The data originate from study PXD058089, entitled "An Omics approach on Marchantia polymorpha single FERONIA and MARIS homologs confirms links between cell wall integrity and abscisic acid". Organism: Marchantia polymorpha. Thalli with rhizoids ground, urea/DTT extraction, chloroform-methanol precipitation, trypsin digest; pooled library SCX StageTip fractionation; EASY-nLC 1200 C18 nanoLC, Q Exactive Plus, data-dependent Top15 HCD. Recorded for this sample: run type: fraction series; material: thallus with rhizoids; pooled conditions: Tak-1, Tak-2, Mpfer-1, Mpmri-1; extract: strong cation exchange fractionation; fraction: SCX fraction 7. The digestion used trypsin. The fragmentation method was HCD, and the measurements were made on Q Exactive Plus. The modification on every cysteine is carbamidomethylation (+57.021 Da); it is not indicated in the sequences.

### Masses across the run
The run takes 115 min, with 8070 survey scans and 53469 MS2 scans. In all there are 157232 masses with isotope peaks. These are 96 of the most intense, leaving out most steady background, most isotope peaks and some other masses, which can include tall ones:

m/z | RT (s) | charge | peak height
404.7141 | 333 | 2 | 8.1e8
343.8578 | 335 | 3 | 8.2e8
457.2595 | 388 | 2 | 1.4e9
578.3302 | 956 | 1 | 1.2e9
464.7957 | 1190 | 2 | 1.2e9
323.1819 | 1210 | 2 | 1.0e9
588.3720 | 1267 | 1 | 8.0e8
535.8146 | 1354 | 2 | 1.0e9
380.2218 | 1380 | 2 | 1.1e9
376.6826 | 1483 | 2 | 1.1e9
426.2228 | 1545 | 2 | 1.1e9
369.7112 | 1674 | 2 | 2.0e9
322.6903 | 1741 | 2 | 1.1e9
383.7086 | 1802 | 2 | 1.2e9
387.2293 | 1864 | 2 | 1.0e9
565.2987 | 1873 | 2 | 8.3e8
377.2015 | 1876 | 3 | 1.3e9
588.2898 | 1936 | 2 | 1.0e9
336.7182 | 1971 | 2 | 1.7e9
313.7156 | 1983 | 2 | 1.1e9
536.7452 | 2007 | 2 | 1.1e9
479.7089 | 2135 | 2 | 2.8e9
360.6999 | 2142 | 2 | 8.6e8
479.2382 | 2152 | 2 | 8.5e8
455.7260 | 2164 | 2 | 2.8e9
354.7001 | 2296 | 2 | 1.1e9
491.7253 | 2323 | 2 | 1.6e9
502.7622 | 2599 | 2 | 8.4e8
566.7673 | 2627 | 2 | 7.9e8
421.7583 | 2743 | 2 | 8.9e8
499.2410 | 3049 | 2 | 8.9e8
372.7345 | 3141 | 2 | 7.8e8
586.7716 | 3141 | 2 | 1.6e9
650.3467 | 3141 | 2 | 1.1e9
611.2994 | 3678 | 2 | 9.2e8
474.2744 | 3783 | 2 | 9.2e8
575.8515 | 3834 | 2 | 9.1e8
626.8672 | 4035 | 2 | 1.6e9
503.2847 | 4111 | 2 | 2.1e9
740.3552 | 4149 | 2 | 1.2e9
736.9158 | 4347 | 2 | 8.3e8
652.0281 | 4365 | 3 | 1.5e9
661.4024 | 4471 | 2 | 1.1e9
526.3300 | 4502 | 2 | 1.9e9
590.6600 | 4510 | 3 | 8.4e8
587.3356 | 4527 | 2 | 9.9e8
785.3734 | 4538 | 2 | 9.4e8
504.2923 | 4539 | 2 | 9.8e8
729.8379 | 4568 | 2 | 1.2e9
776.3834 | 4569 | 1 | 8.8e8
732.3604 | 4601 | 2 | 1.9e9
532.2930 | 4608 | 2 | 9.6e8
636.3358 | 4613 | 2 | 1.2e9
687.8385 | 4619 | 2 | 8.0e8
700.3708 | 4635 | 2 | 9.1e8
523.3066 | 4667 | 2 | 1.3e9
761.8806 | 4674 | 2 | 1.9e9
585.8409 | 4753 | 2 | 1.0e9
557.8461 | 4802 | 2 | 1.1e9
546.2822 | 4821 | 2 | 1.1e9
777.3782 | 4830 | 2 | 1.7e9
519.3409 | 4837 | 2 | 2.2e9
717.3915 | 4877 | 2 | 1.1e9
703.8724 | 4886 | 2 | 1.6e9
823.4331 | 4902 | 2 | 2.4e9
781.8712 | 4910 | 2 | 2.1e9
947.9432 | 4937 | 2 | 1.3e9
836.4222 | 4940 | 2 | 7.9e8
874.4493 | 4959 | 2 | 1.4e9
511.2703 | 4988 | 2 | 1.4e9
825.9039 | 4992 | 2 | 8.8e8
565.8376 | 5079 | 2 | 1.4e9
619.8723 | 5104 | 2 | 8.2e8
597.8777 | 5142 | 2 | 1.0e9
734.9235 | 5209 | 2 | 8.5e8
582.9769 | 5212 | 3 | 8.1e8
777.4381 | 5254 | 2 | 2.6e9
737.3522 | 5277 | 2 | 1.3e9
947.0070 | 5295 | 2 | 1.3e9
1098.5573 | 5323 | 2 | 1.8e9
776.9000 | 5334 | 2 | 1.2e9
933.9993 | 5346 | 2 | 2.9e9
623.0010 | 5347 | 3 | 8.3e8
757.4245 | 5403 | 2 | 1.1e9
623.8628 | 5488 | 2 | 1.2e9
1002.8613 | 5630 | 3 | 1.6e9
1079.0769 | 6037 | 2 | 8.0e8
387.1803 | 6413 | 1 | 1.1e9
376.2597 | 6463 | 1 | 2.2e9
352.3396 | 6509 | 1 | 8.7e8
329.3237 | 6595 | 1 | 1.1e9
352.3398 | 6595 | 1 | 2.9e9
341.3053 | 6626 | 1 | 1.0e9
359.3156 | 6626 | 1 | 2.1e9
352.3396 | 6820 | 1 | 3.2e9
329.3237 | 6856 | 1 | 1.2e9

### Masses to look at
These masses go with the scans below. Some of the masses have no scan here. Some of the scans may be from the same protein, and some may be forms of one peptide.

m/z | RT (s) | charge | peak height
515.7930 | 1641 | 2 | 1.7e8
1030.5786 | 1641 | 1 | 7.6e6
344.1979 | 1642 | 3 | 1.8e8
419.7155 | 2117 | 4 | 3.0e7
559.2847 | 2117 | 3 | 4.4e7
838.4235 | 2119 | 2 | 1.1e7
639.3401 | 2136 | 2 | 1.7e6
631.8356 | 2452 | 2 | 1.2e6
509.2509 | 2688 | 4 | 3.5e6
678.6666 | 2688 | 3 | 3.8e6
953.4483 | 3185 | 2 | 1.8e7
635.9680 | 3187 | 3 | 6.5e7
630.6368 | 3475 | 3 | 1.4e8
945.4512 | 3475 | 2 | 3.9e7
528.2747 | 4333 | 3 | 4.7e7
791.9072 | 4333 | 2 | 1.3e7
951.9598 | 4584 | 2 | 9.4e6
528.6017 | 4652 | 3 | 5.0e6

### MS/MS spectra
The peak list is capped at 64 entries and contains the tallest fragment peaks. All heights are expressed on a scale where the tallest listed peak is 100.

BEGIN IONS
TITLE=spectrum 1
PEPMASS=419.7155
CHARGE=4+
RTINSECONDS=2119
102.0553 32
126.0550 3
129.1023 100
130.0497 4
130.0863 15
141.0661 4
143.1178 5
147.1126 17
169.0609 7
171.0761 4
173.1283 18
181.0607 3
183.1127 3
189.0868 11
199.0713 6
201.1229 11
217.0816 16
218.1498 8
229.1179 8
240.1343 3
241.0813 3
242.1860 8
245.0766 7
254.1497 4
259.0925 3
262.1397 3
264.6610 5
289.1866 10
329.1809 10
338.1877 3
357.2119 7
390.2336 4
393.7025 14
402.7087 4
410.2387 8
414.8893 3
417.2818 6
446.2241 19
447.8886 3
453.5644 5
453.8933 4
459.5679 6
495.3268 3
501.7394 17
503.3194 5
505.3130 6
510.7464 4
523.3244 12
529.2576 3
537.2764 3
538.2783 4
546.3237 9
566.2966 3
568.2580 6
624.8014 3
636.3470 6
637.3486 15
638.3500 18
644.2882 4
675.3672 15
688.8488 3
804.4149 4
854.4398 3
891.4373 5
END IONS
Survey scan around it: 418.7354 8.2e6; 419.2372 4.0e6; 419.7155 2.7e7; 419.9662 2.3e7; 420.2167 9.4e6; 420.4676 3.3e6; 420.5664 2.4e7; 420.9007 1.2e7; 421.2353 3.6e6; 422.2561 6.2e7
Ranked matches:
1. EGLKLDESEEEKAAK - 99%
From: Histidine kinase/HSP90-like ATPase domain-containing protein (AXG93_4689s1050, A0A176WK91)
Peaks accounted for:
y1	147.1126
y2	218.1498
y3	289.1866
y4	417.2818
y5	546.3237
y6	675.3672
y6++	338.1877
y7	804.4149
y7++	402.7087
y8	891.4373
y8++	446.2241
y9++	510.7464
y10++	568.2580
y11++	624.8014
y12++	688.8488
y12+++	459.5679
y1-H2O	129.1023
y1-NH3	130.0863
y2-NH3	201.1229
y5-H2O++	264.6610
y6-H2O++	329.1809
y7-H2O++	393.7025
y9-H2O++	501.7394
b2-H2O	169.0609
b4-H2O	410.2387
b5-H2O	523.3244
b6-H2O	638.3500
a1	102.0553
internal-ES-CO	189.0868
internal-ES-H2O	199.0713
internal-ES	217.0816
internal-LD	229.1179
internal-EE-H2O	241.0813
internal-LK	242.1860
internal-DE	245.0766
internal-EE	259.0925
internal-KLD	357.2119
Likely also present: KDEGVDLLKDK, 3+, precursor 420.57. Ions: y2 262.1397, y3 390.2336, y4 503.3194, b5 529.2576, b6 644.2882

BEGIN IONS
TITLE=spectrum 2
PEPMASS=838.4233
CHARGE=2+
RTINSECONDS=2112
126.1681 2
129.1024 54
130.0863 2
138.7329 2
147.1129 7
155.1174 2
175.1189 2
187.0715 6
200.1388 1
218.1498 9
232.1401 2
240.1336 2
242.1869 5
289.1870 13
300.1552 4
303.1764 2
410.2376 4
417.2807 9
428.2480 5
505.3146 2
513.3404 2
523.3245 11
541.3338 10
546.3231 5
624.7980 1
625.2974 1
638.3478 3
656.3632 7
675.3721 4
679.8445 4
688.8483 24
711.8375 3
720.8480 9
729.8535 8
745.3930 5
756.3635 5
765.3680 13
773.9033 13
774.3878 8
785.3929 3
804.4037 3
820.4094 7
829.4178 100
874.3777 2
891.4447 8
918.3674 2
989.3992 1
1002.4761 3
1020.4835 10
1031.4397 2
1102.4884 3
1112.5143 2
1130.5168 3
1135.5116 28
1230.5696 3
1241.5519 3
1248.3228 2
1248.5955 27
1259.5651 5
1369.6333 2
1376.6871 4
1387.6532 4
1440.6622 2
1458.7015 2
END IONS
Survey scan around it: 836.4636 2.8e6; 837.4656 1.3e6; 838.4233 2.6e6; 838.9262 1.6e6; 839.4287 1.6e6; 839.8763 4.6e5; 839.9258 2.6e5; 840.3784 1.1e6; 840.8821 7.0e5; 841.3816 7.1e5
Same neutral mass as scan 1, at another charge and at about the same time. Shared peaks include that scan's y3, y4, y5, y6, y7, y8, y11++ and y12++.
Ranked matches:
1. EGLKLDESEEEKAAK - 99%
From: Histidine kinase/HSP90-like ATPase domain-containing protein (AXG93_4689s1050, A0A176WK91)
Peaks accounted for:
y1	147.1129
y2	218.1498
y3	289.1870
y4	417.2807
y5	546.3231
y6	675.3721
y7	804.4037
y8	891.4447
y9	1020.4835
y10	1135.5116
y11	1248.5955
y11++	624.7980
y12	1376.6871
y12++	688.8483
y13++	745.3930
y14++	773.9033
b2	187.0715
b3	300.1552
b4	428.2480
b5	541.3338
b6	656.3632
b7	785.3929
b10	1130.5168
b11	1259.5651
b12	1387.6532
b13	1458.7015
b13++	729.8535
b14++	765.3680
y1-H2O	129.1024
y1-NH3	130.0863
y2-H2O	200.1388
y9-H2O	1002.4761
y11-H2O	1230.5696
y12-H2O++	679.8445
b4-H2O	410.2376
b5-H2O	523.3245
b6-H2O	638.3478
b10-H2O	1112.5143
b11-H2O	1241.5519
b12-H2O	1369.6333
b13-H2O	1440.6622
b13-H2O++	720.8480
b14-H2O++	756.3635
a5	513.3404
parent-H2O++	829.4178
internal-LK	242.1869
y11++ iso1	625.2974

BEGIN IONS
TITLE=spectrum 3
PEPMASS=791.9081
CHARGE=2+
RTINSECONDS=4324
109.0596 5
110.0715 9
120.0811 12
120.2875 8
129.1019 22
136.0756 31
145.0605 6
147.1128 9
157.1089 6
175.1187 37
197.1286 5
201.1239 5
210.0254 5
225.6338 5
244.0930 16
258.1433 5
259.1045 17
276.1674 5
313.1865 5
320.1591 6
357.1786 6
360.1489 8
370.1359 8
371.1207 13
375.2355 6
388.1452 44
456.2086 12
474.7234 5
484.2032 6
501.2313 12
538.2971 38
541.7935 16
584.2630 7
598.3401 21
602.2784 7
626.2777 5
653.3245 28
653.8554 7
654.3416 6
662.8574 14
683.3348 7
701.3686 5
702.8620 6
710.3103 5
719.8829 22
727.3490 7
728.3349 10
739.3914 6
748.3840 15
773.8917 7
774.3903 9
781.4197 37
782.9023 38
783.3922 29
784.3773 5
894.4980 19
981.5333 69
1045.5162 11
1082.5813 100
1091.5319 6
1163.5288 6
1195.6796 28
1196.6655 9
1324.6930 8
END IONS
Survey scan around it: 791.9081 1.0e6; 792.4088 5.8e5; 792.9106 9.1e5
Ranked matches:
1. SGNELTSLKDYVTR - 99%
From: Histidine kinase/HSP90-like ATPase domain-containing protein (AXG93_4689s1050, A0A176WK91)
Peaks accounted for:
y1	175.1187
y2	276.1674
y3	375.2355
y4	538.2971
y5	653.3245
y6	781.4197
y7	894.4980
y8	981.5333
y9	1082.5813
y9++	541.7935
y10	1195.6796
y10++	598.3401
y11	1324.6930
y11++	662.8574
y12++	719.8829
y13++	748.3840
b2	145.0605
b3	259.1045
b4	388.1452
b5	501.2313
b6	602.2784
b10	1045.5162
y1-H2O	157.1089
y11-H2O++	653.8554
y11-NH3++	654.3416
y13-H2O++	739.3914
b4-H2O	370.1359
b4-NH3	371.1207
b5-NH3	484.2032
b6-H2O	584.2630
b8-H2O	784.3773
a4	360.1489
parent-H2O++	782.9023
parent-NH3++	783.3922
internal-SL	201.1239
internal-NE	244.0930
internal-NEL	357.1786
immonium Y	136.0756

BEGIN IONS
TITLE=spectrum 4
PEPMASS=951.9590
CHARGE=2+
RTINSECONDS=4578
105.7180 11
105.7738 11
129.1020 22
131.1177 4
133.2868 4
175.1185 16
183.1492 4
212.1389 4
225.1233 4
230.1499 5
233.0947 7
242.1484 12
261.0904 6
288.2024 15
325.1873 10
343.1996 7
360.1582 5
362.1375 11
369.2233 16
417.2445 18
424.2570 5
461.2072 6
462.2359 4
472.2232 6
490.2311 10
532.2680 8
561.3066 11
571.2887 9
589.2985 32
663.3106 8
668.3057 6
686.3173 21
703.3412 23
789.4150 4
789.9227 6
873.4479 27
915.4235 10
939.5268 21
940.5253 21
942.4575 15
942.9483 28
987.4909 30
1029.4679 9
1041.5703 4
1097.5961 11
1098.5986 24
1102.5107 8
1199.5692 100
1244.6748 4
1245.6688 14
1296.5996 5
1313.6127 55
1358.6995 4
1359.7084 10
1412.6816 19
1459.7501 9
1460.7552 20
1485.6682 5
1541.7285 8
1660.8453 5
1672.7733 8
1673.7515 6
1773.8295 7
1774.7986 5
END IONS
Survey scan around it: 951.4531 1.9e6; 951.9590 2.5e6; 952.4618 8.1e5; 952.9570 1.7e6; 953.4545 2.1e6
Ranked matches:
1. KTMEVNPDNPIMDELR with an M+1 precursor - 99%
From: Histidine kinase/HSP90-like ATPase domain-containing protein (AXG93_4689s1050, A0A176WK91)
Peaks accounted for:
y1	175.1185
y2	288.2024
y3	417.2445
y4	532.2680
y5	663.3106
y7	873.4479
y8	987.4909
y9	1102.5107
y10	1199.5692
y11	1313.6127
y12	1412.6816
y13	1541.7285
y14	1672.7733
b2	230.1499
b4	490.2311
b5	589.2985
b6	703.3412
b8	915.4235
b9	1029.4679
b13	1485.6682
b2-H2O	212.1389
b4-H2O	472.2232
b5-H2O	571.2887
b6-NH3	686.3173
a4	462.2359
a5	561.3066
parent-H2O++	942.4575
parent-NH3++	942.9483
internal-TM	233.0947
internal-ME	261.0904
internal-NPI	325.1873
internal-MEV	360.1582
internal-TME	362.1375
internal-TMEV	461.2072
internal-PDNPIM	668.3057

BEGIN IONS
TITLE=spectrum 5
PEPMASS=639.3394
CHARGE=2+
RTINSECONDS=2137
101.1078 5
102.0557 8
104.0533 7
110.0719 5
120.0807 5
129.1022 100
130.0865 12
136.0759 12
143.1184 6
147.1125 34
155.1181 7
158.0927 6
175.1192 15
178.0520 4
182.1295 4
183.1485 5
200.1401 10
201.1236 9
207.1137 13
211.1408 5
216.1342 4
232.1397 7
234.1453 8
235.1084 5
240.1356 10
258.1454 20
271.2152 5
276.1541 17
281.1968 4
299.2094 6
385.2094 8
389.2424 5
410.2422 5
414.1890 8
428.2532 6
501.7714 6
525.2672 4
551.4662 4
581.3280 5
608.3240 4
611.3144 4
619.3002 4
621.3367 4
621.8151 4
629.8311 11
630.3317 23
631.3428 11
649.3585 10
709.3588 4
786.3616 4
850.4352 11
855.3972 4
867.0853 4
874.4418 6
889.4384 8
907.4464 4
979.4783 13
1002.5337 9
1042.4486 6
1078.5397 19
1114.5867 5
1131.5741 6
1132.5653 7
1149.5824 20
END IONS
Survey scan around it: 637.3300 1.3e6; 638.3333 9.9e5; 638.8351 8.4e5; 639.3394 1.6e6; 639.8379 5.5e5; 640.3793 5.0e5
Ranked matches:
1. KAVENSP[+15.9949]FLEK - 75%
From: Histidine kinase/HSP90-like ATPase domain-containing protein (AXG93_4689s1050, A0A176WK91), if the peptide is right
Peaks accounted for:
y1	147.1125
y2	276.1541
y3	389.2424
y5	649.3585
y7	850.4352
y8	979.4783
y9	1078.5397
y10	1149.5824
b2	200.1401
b3	299.2094
b4	428.2532
b8	889.4384
b9	1002.5337
b9++	501.7714
b10	1131.5741
y1-H2O	129.1022
y1-NH3	130.0865
y2-H2O	258.1454
y5-H2O	631.3428
y10-NH3	1132.5653
b2-H2O	182.1295
b3-H2O	281.1968
b4-H2O	410.2422
b5-NH3	525.2672
b6-H2O	611.3144
a1	101.1078
a3	271.2152
parent-H2O++	630.3317
immonium E	102.0557
immonium F	120.0807

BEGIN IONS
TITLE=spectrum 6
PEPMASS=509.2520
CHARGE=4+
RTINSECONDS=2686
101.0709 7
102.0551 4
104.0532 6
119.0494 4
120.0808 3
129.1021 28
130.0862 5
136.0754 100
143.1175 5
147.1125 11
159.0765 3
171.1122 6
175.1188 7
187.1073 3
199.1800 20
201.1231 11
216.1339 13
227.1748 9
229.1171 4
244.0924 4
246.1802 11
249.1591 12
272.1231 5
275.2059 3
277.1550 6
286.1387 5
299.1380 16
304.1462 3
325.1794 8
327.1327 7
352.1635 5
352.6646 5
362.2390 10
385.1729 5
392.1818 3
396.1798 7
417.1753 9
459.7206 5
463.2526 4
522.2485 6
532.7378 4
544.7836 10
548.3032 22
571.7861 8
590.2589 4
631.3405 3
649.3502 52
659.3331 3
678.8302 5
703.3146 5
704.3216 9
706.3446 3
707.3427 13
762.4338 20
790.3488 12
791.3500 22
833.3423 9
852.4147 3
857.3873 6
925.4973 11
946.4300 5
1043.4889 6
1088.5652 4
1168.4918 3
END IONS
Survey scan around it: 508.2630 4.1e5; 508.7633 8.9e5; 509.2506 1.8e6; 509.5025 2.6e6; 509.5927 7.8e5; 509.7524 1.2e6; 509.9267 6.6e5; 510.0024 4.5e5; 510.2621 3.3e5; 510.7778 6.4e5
Ranked matches:
1. M[+15.9949]KEGQQDIYYITGESKK - 99%
From: Histidine kinase/HSP90-like ATPase domain-containing protein (AXG93_4689s1050, A0A176WK91)
Peaks accounted for:
y1	147.1125
y2	275.2059
y3	362.2390
y5	548.3032
y6	649.3502
y6++	325.1794
y7	762.4338
y8	925.4973
y8++	463.2526
y9	1088.5652
y9++	544.7836
b5	590.2589
b7	833.3423
b7++	417.1753
b8	946.4300
y1-H2O	129.1021
y1-NH3	130.0862
y6-H2O	631.3405
internal-TG	159.0765
internal-DI-CO	201.1231
internal-SK	216.1339
internal-DI	229.1171
internal-QD	244.0924
internal-IY-CO	249.1591
internal-IY	277.1550
internal-YY-CO	299.1380
internal-YY	327.1327
internal-DIY	392.1818
immonium Q	101.0709
immonium E	102.0551
immonium M	104.0532
immonium Y	136.0754

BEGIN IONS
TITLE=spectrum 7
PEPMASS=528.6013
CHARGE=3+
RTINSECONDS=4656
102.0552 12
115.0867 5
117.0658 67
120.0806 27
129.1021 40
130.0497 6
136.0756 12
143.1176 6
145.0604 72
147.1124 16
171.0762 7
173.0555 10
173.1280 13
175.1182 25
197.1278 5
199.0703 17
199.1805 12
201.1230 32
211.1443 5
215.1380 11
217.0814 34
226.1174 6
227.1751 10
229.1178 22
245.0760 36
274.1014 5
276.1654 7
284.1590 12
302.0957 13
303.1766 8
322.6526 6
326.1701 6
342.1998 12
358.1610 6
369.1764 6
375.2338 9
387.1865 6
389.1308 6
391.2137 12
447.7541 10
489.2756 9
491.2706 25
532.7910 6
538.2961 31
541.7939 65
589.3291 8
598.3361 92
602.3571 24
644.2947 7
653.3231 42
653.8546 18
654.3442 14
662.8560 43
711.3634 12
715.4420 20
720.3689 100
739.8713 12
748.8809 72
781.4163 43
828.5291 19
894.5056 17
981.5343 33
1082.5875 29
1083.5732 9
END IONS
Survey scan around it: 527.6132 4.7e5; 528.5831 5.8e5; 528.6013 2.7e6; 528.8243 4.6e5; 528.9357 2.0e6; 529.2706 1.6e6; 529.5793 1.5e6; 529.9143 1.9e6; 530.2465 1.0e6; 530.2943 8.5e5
Compared with scan 3, the neutral mass is about 0.98 Da heavier. The peaks in common include that scan's y5, y6, y7, y8, y9, y9++, y10++ and y11++. Moved by the same mass, divided by the ion's charge: that scan's b4 to 389.1308, y12++ to 720.3689, y13++ to 748.8809.
Ranked matches:
1. SGN[+0.9840]ELTSLKDYVTR - 99%
From: Histidine kinase/HSP90-like ATPase domain-containing protein (AXG93_4689s1050, A0A176WK91)
Peaks accounted for:
y1	175.1182
y2	276.1654
y3	375.2338
y4	538.2961
y5	653.3231
y6	781.4163
y6++	391.2137
y7	894.5056
y7++	447.7541
y8	981.5343
y8++	491.2706
y9	1082.5875
y9++	541.7939
y10++	598.3361
y11++	662.8560
y12++	720.3689
y13++	748.8809
b2	145.0604
b4	389.1308
y9-H2O++	532.7910
y10-H2O++	589.3291
y11-H2O++	653.8546
y11-NH3++	654.3442
y12-H2O++	711.3634
y13-H2O++	739.8713
a2	117.0658
internal-GN[+0.9840]	173.0555
internal-SL-CO	173.1280
internal-LT-H2O	197.1278
internal-SL	201.1230
internal-LT	215.1380
internal-N[+0.9840]E-CO	217.0814
internal-N[+0.9840]E	245.0760
internal-GN[+0.9840]E	302.0957
internal-N[+0.9840]EL	358.1610
immonium E	102.0552
immonium Y	136.0756

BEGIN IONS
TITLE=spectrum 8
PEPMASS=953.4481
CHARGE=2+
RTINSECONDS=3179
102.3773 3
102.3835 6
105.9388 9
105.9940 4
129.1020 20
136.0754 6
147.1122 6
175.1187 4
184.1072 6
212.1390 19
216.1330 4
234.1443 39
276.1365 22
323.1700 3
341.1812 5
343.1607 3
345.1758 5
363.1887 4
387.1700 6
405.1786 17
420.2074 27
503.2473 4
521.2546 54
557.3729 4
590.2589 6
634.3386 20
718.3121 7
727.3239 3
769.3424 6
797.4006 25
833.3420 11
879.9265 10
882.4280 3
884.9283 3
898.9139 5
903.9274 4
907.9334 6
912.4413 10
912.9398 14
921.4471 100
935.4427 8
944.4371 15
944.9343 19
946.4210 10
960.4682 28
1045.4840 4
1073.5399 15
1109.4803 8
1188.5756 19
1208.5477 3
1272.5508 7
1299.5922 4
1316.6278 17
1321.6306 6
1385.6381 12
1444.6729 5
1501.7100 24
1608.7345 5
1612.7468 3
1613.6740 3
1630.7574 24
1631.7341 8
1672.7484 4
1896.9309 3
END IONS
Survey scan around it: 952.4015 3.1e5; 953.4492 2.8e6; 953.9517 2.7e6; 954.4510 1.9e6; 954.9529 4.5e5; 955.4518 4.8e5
Compared with scan 6, the neutral mass is about 128.10 Da lighter. Recurring here: scan 6's b5, b7, b8 and y1. Moved by the same mass: scan 6's y3 to 234.1443 (y2 here), y5 to 420.2074 (y4 here), y6 to 521.2546 (y5 here), y7 to 634.3386 (y6 here), y8 to 797.4006 (y7 here).
Ranked matches:
1. M[+15.9949]KEGQQDIYYITGESK - 99%
From: Histidine kinase/HSP90-like ATPase domain-containing protein (AXG93_4689s1050, A0A176WK91)
Peaks accounted for:
y1	147.1122
y2	234.1443
y3	363.1887
y4	420.2074
y5	521.2546
y6	634.3386
y7	797.4006
y8	960.4682
y9	1073.5399
y10	1188.5756
y11	1316.6278
y12	1444.6729
y13	1501.7100
y14	1630.7574
y15++	879.9265
b2	276.1365
b3	405.1786
b5	590.2589
b6	718.3121
b7	833.3420
b8	946.4210
b9	1109.4803
b10	1272.5508
b11	1385.6381
b14	1672.7484
y1-H2O	129.1020
y2-H2O	216.1330
y3-H2O	345.1758
y5-H2O	503.2473
y11-NH3	1299.5922
y14-H2O	1612.7468
b2-CH4SO	212.1390
b3-CH4SO	341.1812
b3-H2O	387.1700
b7-CH4SO	769.3424
b8-CH4SO	882.4280
b9-CH4SO	1045.4840
b10-CH4SO	1208.5477
b11-CH4SO	1321.6306
parent-CH4SO++	921.4471
parent-H2O++	944.4371
parent-NH3++	944.9343
immonium Y	136.0754

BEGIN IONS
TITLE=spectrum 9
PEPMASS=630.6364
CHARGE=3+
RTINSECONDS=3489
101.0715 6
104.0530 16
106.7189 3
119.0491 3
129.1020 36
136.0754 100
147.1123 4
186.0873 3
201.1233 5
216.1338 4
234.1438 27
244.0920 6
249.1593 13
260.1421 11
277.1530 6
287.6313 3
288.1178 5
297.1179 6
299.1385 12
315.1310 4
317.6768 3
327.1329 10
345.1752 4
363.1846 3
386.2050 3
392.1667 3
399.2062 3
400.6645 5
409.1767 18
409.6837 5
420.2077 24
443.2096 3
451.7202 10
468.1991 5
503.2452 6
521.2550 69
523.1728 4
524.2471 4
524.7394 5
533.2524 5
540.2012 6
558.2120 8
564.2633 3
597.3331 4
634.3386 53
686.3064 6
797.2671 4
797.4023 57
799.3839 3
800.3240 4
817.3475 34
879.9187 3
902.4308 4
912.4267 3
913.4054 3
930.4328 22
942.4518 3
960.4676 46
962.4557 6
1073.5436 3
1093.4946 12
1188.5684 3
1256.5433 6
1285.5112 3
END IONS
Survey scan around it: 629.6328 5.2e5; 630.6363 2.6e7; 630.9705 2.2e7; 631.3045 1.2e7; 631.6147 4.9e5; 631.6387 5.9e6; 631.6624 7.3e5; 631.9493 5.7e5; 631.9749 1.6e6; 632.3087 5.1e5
Compared with scan 8, this peptide measures about 15.99 Da lighter. Shared peaks include scan 8's y4, y5, y6, y7, y8, y9, y10 and y15++. Shifted by that mass: that scan's b2 to 260.1421, b7 to 817.3475, b8 to 930.4328, b9 to 1093.4946, b10 to 1256.5433.
Ranked matches:
1. MKEGQQDIYYITGESK - 99%
From: Histidine kinase/HSP90-like ATPase domain-containing protein (AXG93_4689s1050, A0A176WK91)
Peaks accounted for:
y1	147.1123
y2	234.1438
y3	363.1846
y4	420.2077
y5	521.2550
y6	634.3386
y6++	317.6768
y7	797.4023
y7++	399.2062
y8	960.4676
y9	1073.5436
y10	1188.5684
y15++	879.9187
b2	260.1421
b5++	287.6313
b7	817.3475
b7++	409.1767
b8	930.4328
b9	1093.4946
b10	1256.5433
y1-H2O	129.1020
y2-H2O	216.1338
y3-H2O	345.1752
y5-H2O	503.2452
y8-H2O	942.4518
b3-H2O++	186.0873
b7-NH3	800.3240
b7-NH3++	400.6645
b8-H2O	912.4267
b8-NH3	913.4054
a8	902.4308
internal-QD	244.0920
internal-IY-CO	249.1593
internal-IY	277.1530
internal-TGE	288.1178
internal-EGQ-H2O	297.1179
internal-YY-CO	299.1385
internal-EGQ	315.1310
internal-YY	327.1329
immonium Q	101.0715
immonium M	104.0530
immonium Y	136.0754

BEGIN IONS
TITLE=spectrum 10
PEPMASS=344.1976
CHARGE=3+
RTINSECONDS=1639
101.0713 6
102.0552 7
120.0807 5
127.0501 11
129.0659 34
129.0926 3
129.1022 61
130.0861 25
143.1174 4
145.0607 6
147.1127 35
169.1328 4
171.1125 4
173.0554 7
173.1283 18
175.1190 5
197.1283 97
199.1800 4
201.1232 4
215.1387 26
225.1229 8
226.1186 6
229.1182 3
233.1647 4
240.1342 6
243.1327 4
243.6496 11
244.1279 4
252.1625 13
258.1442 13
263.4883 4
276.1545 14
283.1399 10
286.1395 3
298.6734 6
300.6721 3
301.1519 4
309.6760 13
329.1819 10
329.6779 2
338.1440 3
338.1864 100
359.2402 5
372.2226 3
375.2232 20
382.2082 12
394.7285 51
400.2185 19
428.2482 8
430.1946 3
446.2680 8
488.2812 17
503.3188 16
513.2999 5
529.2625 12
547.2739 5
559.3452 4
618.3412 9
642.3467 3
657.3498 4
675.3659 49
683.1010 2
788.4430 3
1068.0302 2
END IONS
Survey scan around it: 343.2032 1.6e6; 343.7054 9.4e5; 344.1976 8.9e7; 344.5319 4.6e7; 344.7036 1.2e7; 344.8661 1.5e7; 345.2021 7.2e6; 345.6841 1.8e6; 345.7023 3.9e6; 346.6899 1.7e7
Ranked matches:
1. EILGDKVEK - 99%
From: Histidine kinase/HSP90-like ATPase domain-containing protein (AXG93_4689s1050, A0A176WK91)
Peaks accounted for:
y1	147.1127
y2	276.1545
y3	375.2232
y4	503.3188
y4++	252.1625
y5	618.3412
y5++	309.6760
y6	675.3659
y6++	338.1864
y7	788.4430
y7++	394.7285
y7+++	263.4883
b2	243.1327
y1-H2O	129.1022
y1-NH3	130.0861
y2-H2O	258.1442
y4-NH3++	243.6496
y5-H2O++	300.6721
y6-H2O	657.3498
y6-H2O++	329.1819
b2-H2O	225.1229
a1	102.0552
a2	215.1387
internal-LG-CO	143.1174
internal-GD-CO	145.0607
internal-LG	171.1125
internal-GD	173.0554
internal-VE-CO	201.1232
internal-VE	229.1182
internal-DK	244.1279
internal-LGD	286.1395
internal-GDK	301.1519
internal-GDKV	400.2185

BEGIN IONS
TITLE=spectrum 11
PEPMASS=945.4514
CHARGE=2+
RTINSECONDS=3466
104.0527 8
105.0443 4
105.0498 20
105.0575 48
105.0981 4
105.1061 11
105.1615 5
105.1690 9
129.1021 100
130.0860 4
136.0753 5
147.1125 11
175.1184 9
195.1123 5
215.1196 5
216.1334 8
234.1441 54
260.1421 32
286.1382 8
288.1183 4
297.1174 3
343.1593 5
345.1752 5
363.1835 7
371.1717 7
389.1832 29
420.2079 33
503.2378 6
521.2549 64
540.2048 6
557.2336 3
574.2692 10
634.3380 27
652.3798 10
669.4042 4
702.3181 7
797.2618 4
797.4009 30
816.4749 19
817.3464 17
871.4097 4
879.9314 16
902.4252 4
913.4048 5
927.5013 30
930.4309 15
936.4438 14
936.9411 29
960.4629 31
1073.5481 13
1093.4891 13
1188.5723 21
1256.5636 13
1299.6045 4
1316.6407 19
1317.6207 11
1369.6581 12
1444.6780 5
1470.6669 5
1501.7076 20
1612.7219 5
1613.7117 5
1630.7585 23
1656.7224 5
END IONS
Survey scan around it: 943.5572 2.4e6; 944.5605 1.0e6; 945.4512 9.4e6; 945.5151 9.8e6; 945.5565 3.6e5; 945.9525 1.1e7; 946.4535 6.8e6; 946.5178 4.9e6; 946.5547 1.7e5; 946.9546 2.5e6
The same neutral mass as scan 9, in a different charge state and at about the same time. Shared peaks include that scan's y4, y5, y6, y7, y8, y9, y10 and y15++.
Ranked matches:
1. MKEGQQDIYYITGESK - 99%
From: Histidine kinase/HSP90-like ATPase domain-containing protein (AXG93_4689s1050, A0A176WK91)
Peaks accounted for:
y1	147.1125
y2	234.1441
y3	363.1835
y4	420.2079
y5	521.2549
y6	634.3380
y7	797.4009
y8	960.4629
y9	1073.5481
y10	1188.5723
y11	1316.6407
y12	1444.6780
y13	1501.7076
y14	1630.7585
y15++	879.9314
b2	260.1421
b3	389.1832
b5	574.2692
b6	702.3181
b7	817.3464
b8	930.4309
b9	1093.4891
b10	1256.5636
y1-H2O	129.1021
y1-NH3	130.0860
y2-H2O	216.1334
y3-H2O	345.1752
y11-NH3	1299.6045
y14-NH3	1613.7117
y15-NH3++	871.4097
b3-H2O	371.1717
b5-NH3	557.2336
b8-NH3	913.4048
parent-H2O++	936.4438
parent-NH3++	936.9411
internal-TGE	288.1183
immonium M	104.0527
immonium Y	136.0753

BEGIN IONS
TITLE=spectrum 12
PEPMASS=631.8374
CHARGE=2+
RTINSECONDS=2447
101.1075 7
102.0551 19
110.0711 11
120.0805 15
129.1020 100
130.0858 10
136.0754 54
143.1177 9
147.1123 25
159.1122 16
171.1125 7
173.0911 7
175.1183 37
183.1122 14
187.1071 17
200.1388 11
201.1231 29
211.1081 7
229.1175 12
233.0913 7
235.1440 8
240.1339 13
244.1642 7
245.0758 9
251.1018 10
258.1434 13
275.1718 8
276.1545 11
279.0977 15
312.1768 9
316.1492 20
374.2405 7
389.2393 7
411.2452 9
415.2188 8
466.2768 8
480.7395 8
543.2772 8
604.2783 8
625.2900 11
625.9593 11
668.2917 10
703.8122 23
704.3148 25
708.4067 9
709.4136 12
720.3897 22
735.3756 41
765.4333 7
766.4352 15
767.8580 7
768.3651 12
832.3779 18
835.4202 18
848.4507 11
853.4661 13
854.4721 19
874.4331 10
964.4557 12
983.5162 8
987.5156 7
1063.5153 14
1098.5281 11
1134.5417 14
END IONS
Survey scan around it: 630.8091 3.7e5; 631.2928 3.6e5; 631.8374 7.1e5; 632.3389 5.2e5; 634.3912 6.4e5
Ranked matches:
1. KAVEN[+0.9840]SPFLEK - 99%
From: Histidine kinase/HSP90-like ATPase domain-containing protein (AXG93_4689s1050, A0A176WK91)
Peaks accounted for:
y1	147.1123
y2	276.1545
y3	389.2393
y6	720.3897
y7	835.4202
y8	964.4557
y9	1063.5153
b2	200.1388
b5	543.2772
b8	874.4331
b9	987.5156
y1-H2O	129.1020
y1-NH3	130.0858
y2-H2O	258.1434
b2-NH3	183.1122
b10-H2O	1098.5281
a1	101.1075
immonium E	102.0551
immonium F	120.0805

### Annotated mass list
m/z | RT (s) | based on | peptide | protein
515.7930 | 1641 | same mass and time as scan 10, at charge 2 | EILGDKVEK | Histidine kinase/HSP90-like ATPase domain-containing protein (A0A176WK91)
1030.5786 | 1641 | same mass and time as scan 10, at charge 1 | EILGDKVEK | Histidine kinase/HSP90-like ATPase domain-containing protein (A0A176WK91)
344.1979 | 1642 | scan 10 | EILGDKVEK | Histidine kinase/HSP90-like ATPase domain-containing protein (A0A176WK91)
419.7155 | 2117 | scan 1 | EGLKLDESEEEKAAK | Histidine kinase/HSP90-like ATPase domain-containing protein (A0A176WK91)
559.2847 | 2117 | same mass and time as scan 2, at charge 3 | EGLKLDESEEEKAAK | Histidine kinase/HSP90-like ATPase domain-containing protein (A0A176WK91)
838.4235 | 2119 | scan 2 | EGLKLDESEEEKAAK | Histidine kinase/HSP90-like ATPase domain-containing protein (A0A176WK91)
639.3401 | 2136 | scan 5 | KAVENSP[+15.9949]FLEK (uncertain) | Histidine kinase/HSP90-like ATPase domain-containing protein (A0A176WK91), if the peptide is right
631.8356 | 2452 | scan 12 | KAVEN[+0.9840]SPFLEK | Histidine kinase/HSP90-like ATPase domain-containing protein (A0A176WK91)
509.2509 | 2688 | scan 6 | M[+15.9949]KEGQQDIYYITGESKK | Histidine kinase/HSP90-like ATPase domain-containing protein (A0A176WK91)
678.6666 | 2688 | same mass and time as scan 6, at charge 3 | M[+15.9949]KEGQQDIYYITGESKK | Histidine kinase/HSP90-like ATPase domain-containing protein (A0A176WK91)
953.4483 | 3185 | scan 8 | M[+15.9949]KEGQQDIYYITGESK | Histidine kinase/HSP90-like ATPase domain-containing protein (A0A176WK91)
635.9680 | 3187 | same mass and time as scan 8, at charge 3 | M[+15.9949]KEGQQDIYYITGESK | Histidine kinase/HSP90-like ATPase domain-containing protein (A0A176WK91)
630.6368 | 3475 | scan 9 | MKEGQQDIYYITGESK | Histidine kinase/HSP90-like ATPase domain-containing protein (A0A176WK91)
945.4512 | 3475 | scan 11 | MKEGQQDIYYITGESK | Histidine kinase/HSP90-like ATPase domain-containing protein (A0A176WK91)
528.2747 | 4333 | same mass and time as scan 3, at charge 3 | SGNELTSLKDYVTR | Histidine kinase/HSP90-like ATPase domain-containing protein (A0A176WK91)
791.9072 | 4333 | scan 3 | SGNELTSLKDYVTR | Histidine kinase/HSP90-like ATPase domain-containing protein (A0A176WK91)
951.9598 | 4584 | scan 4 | KTMEVNPDNPIMDELR with an M+1 precursor | Histidine kinase/HSP90-like ATPase domain-containing protein (A0A176WK91)
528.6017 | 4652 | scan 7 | SGN[+0.9840]ELTSLKDYVTR | Histidine kinase/HSP90-like ATPase domain-containing protein (A0A176WK91)

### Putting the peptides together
- Scans 1, 2, 3, 4, 6, 7, 8, 9, 10, 11 and 12: 7 peptides of Histidine kinase/HSP90-like ATPase domain-containing protein (AXG93_4689s1050, A0A176WK91). These scans cover residues 445-485, 522-536, 552-560 and 607-622 of its 703 residues. Scan 5 may belong here too.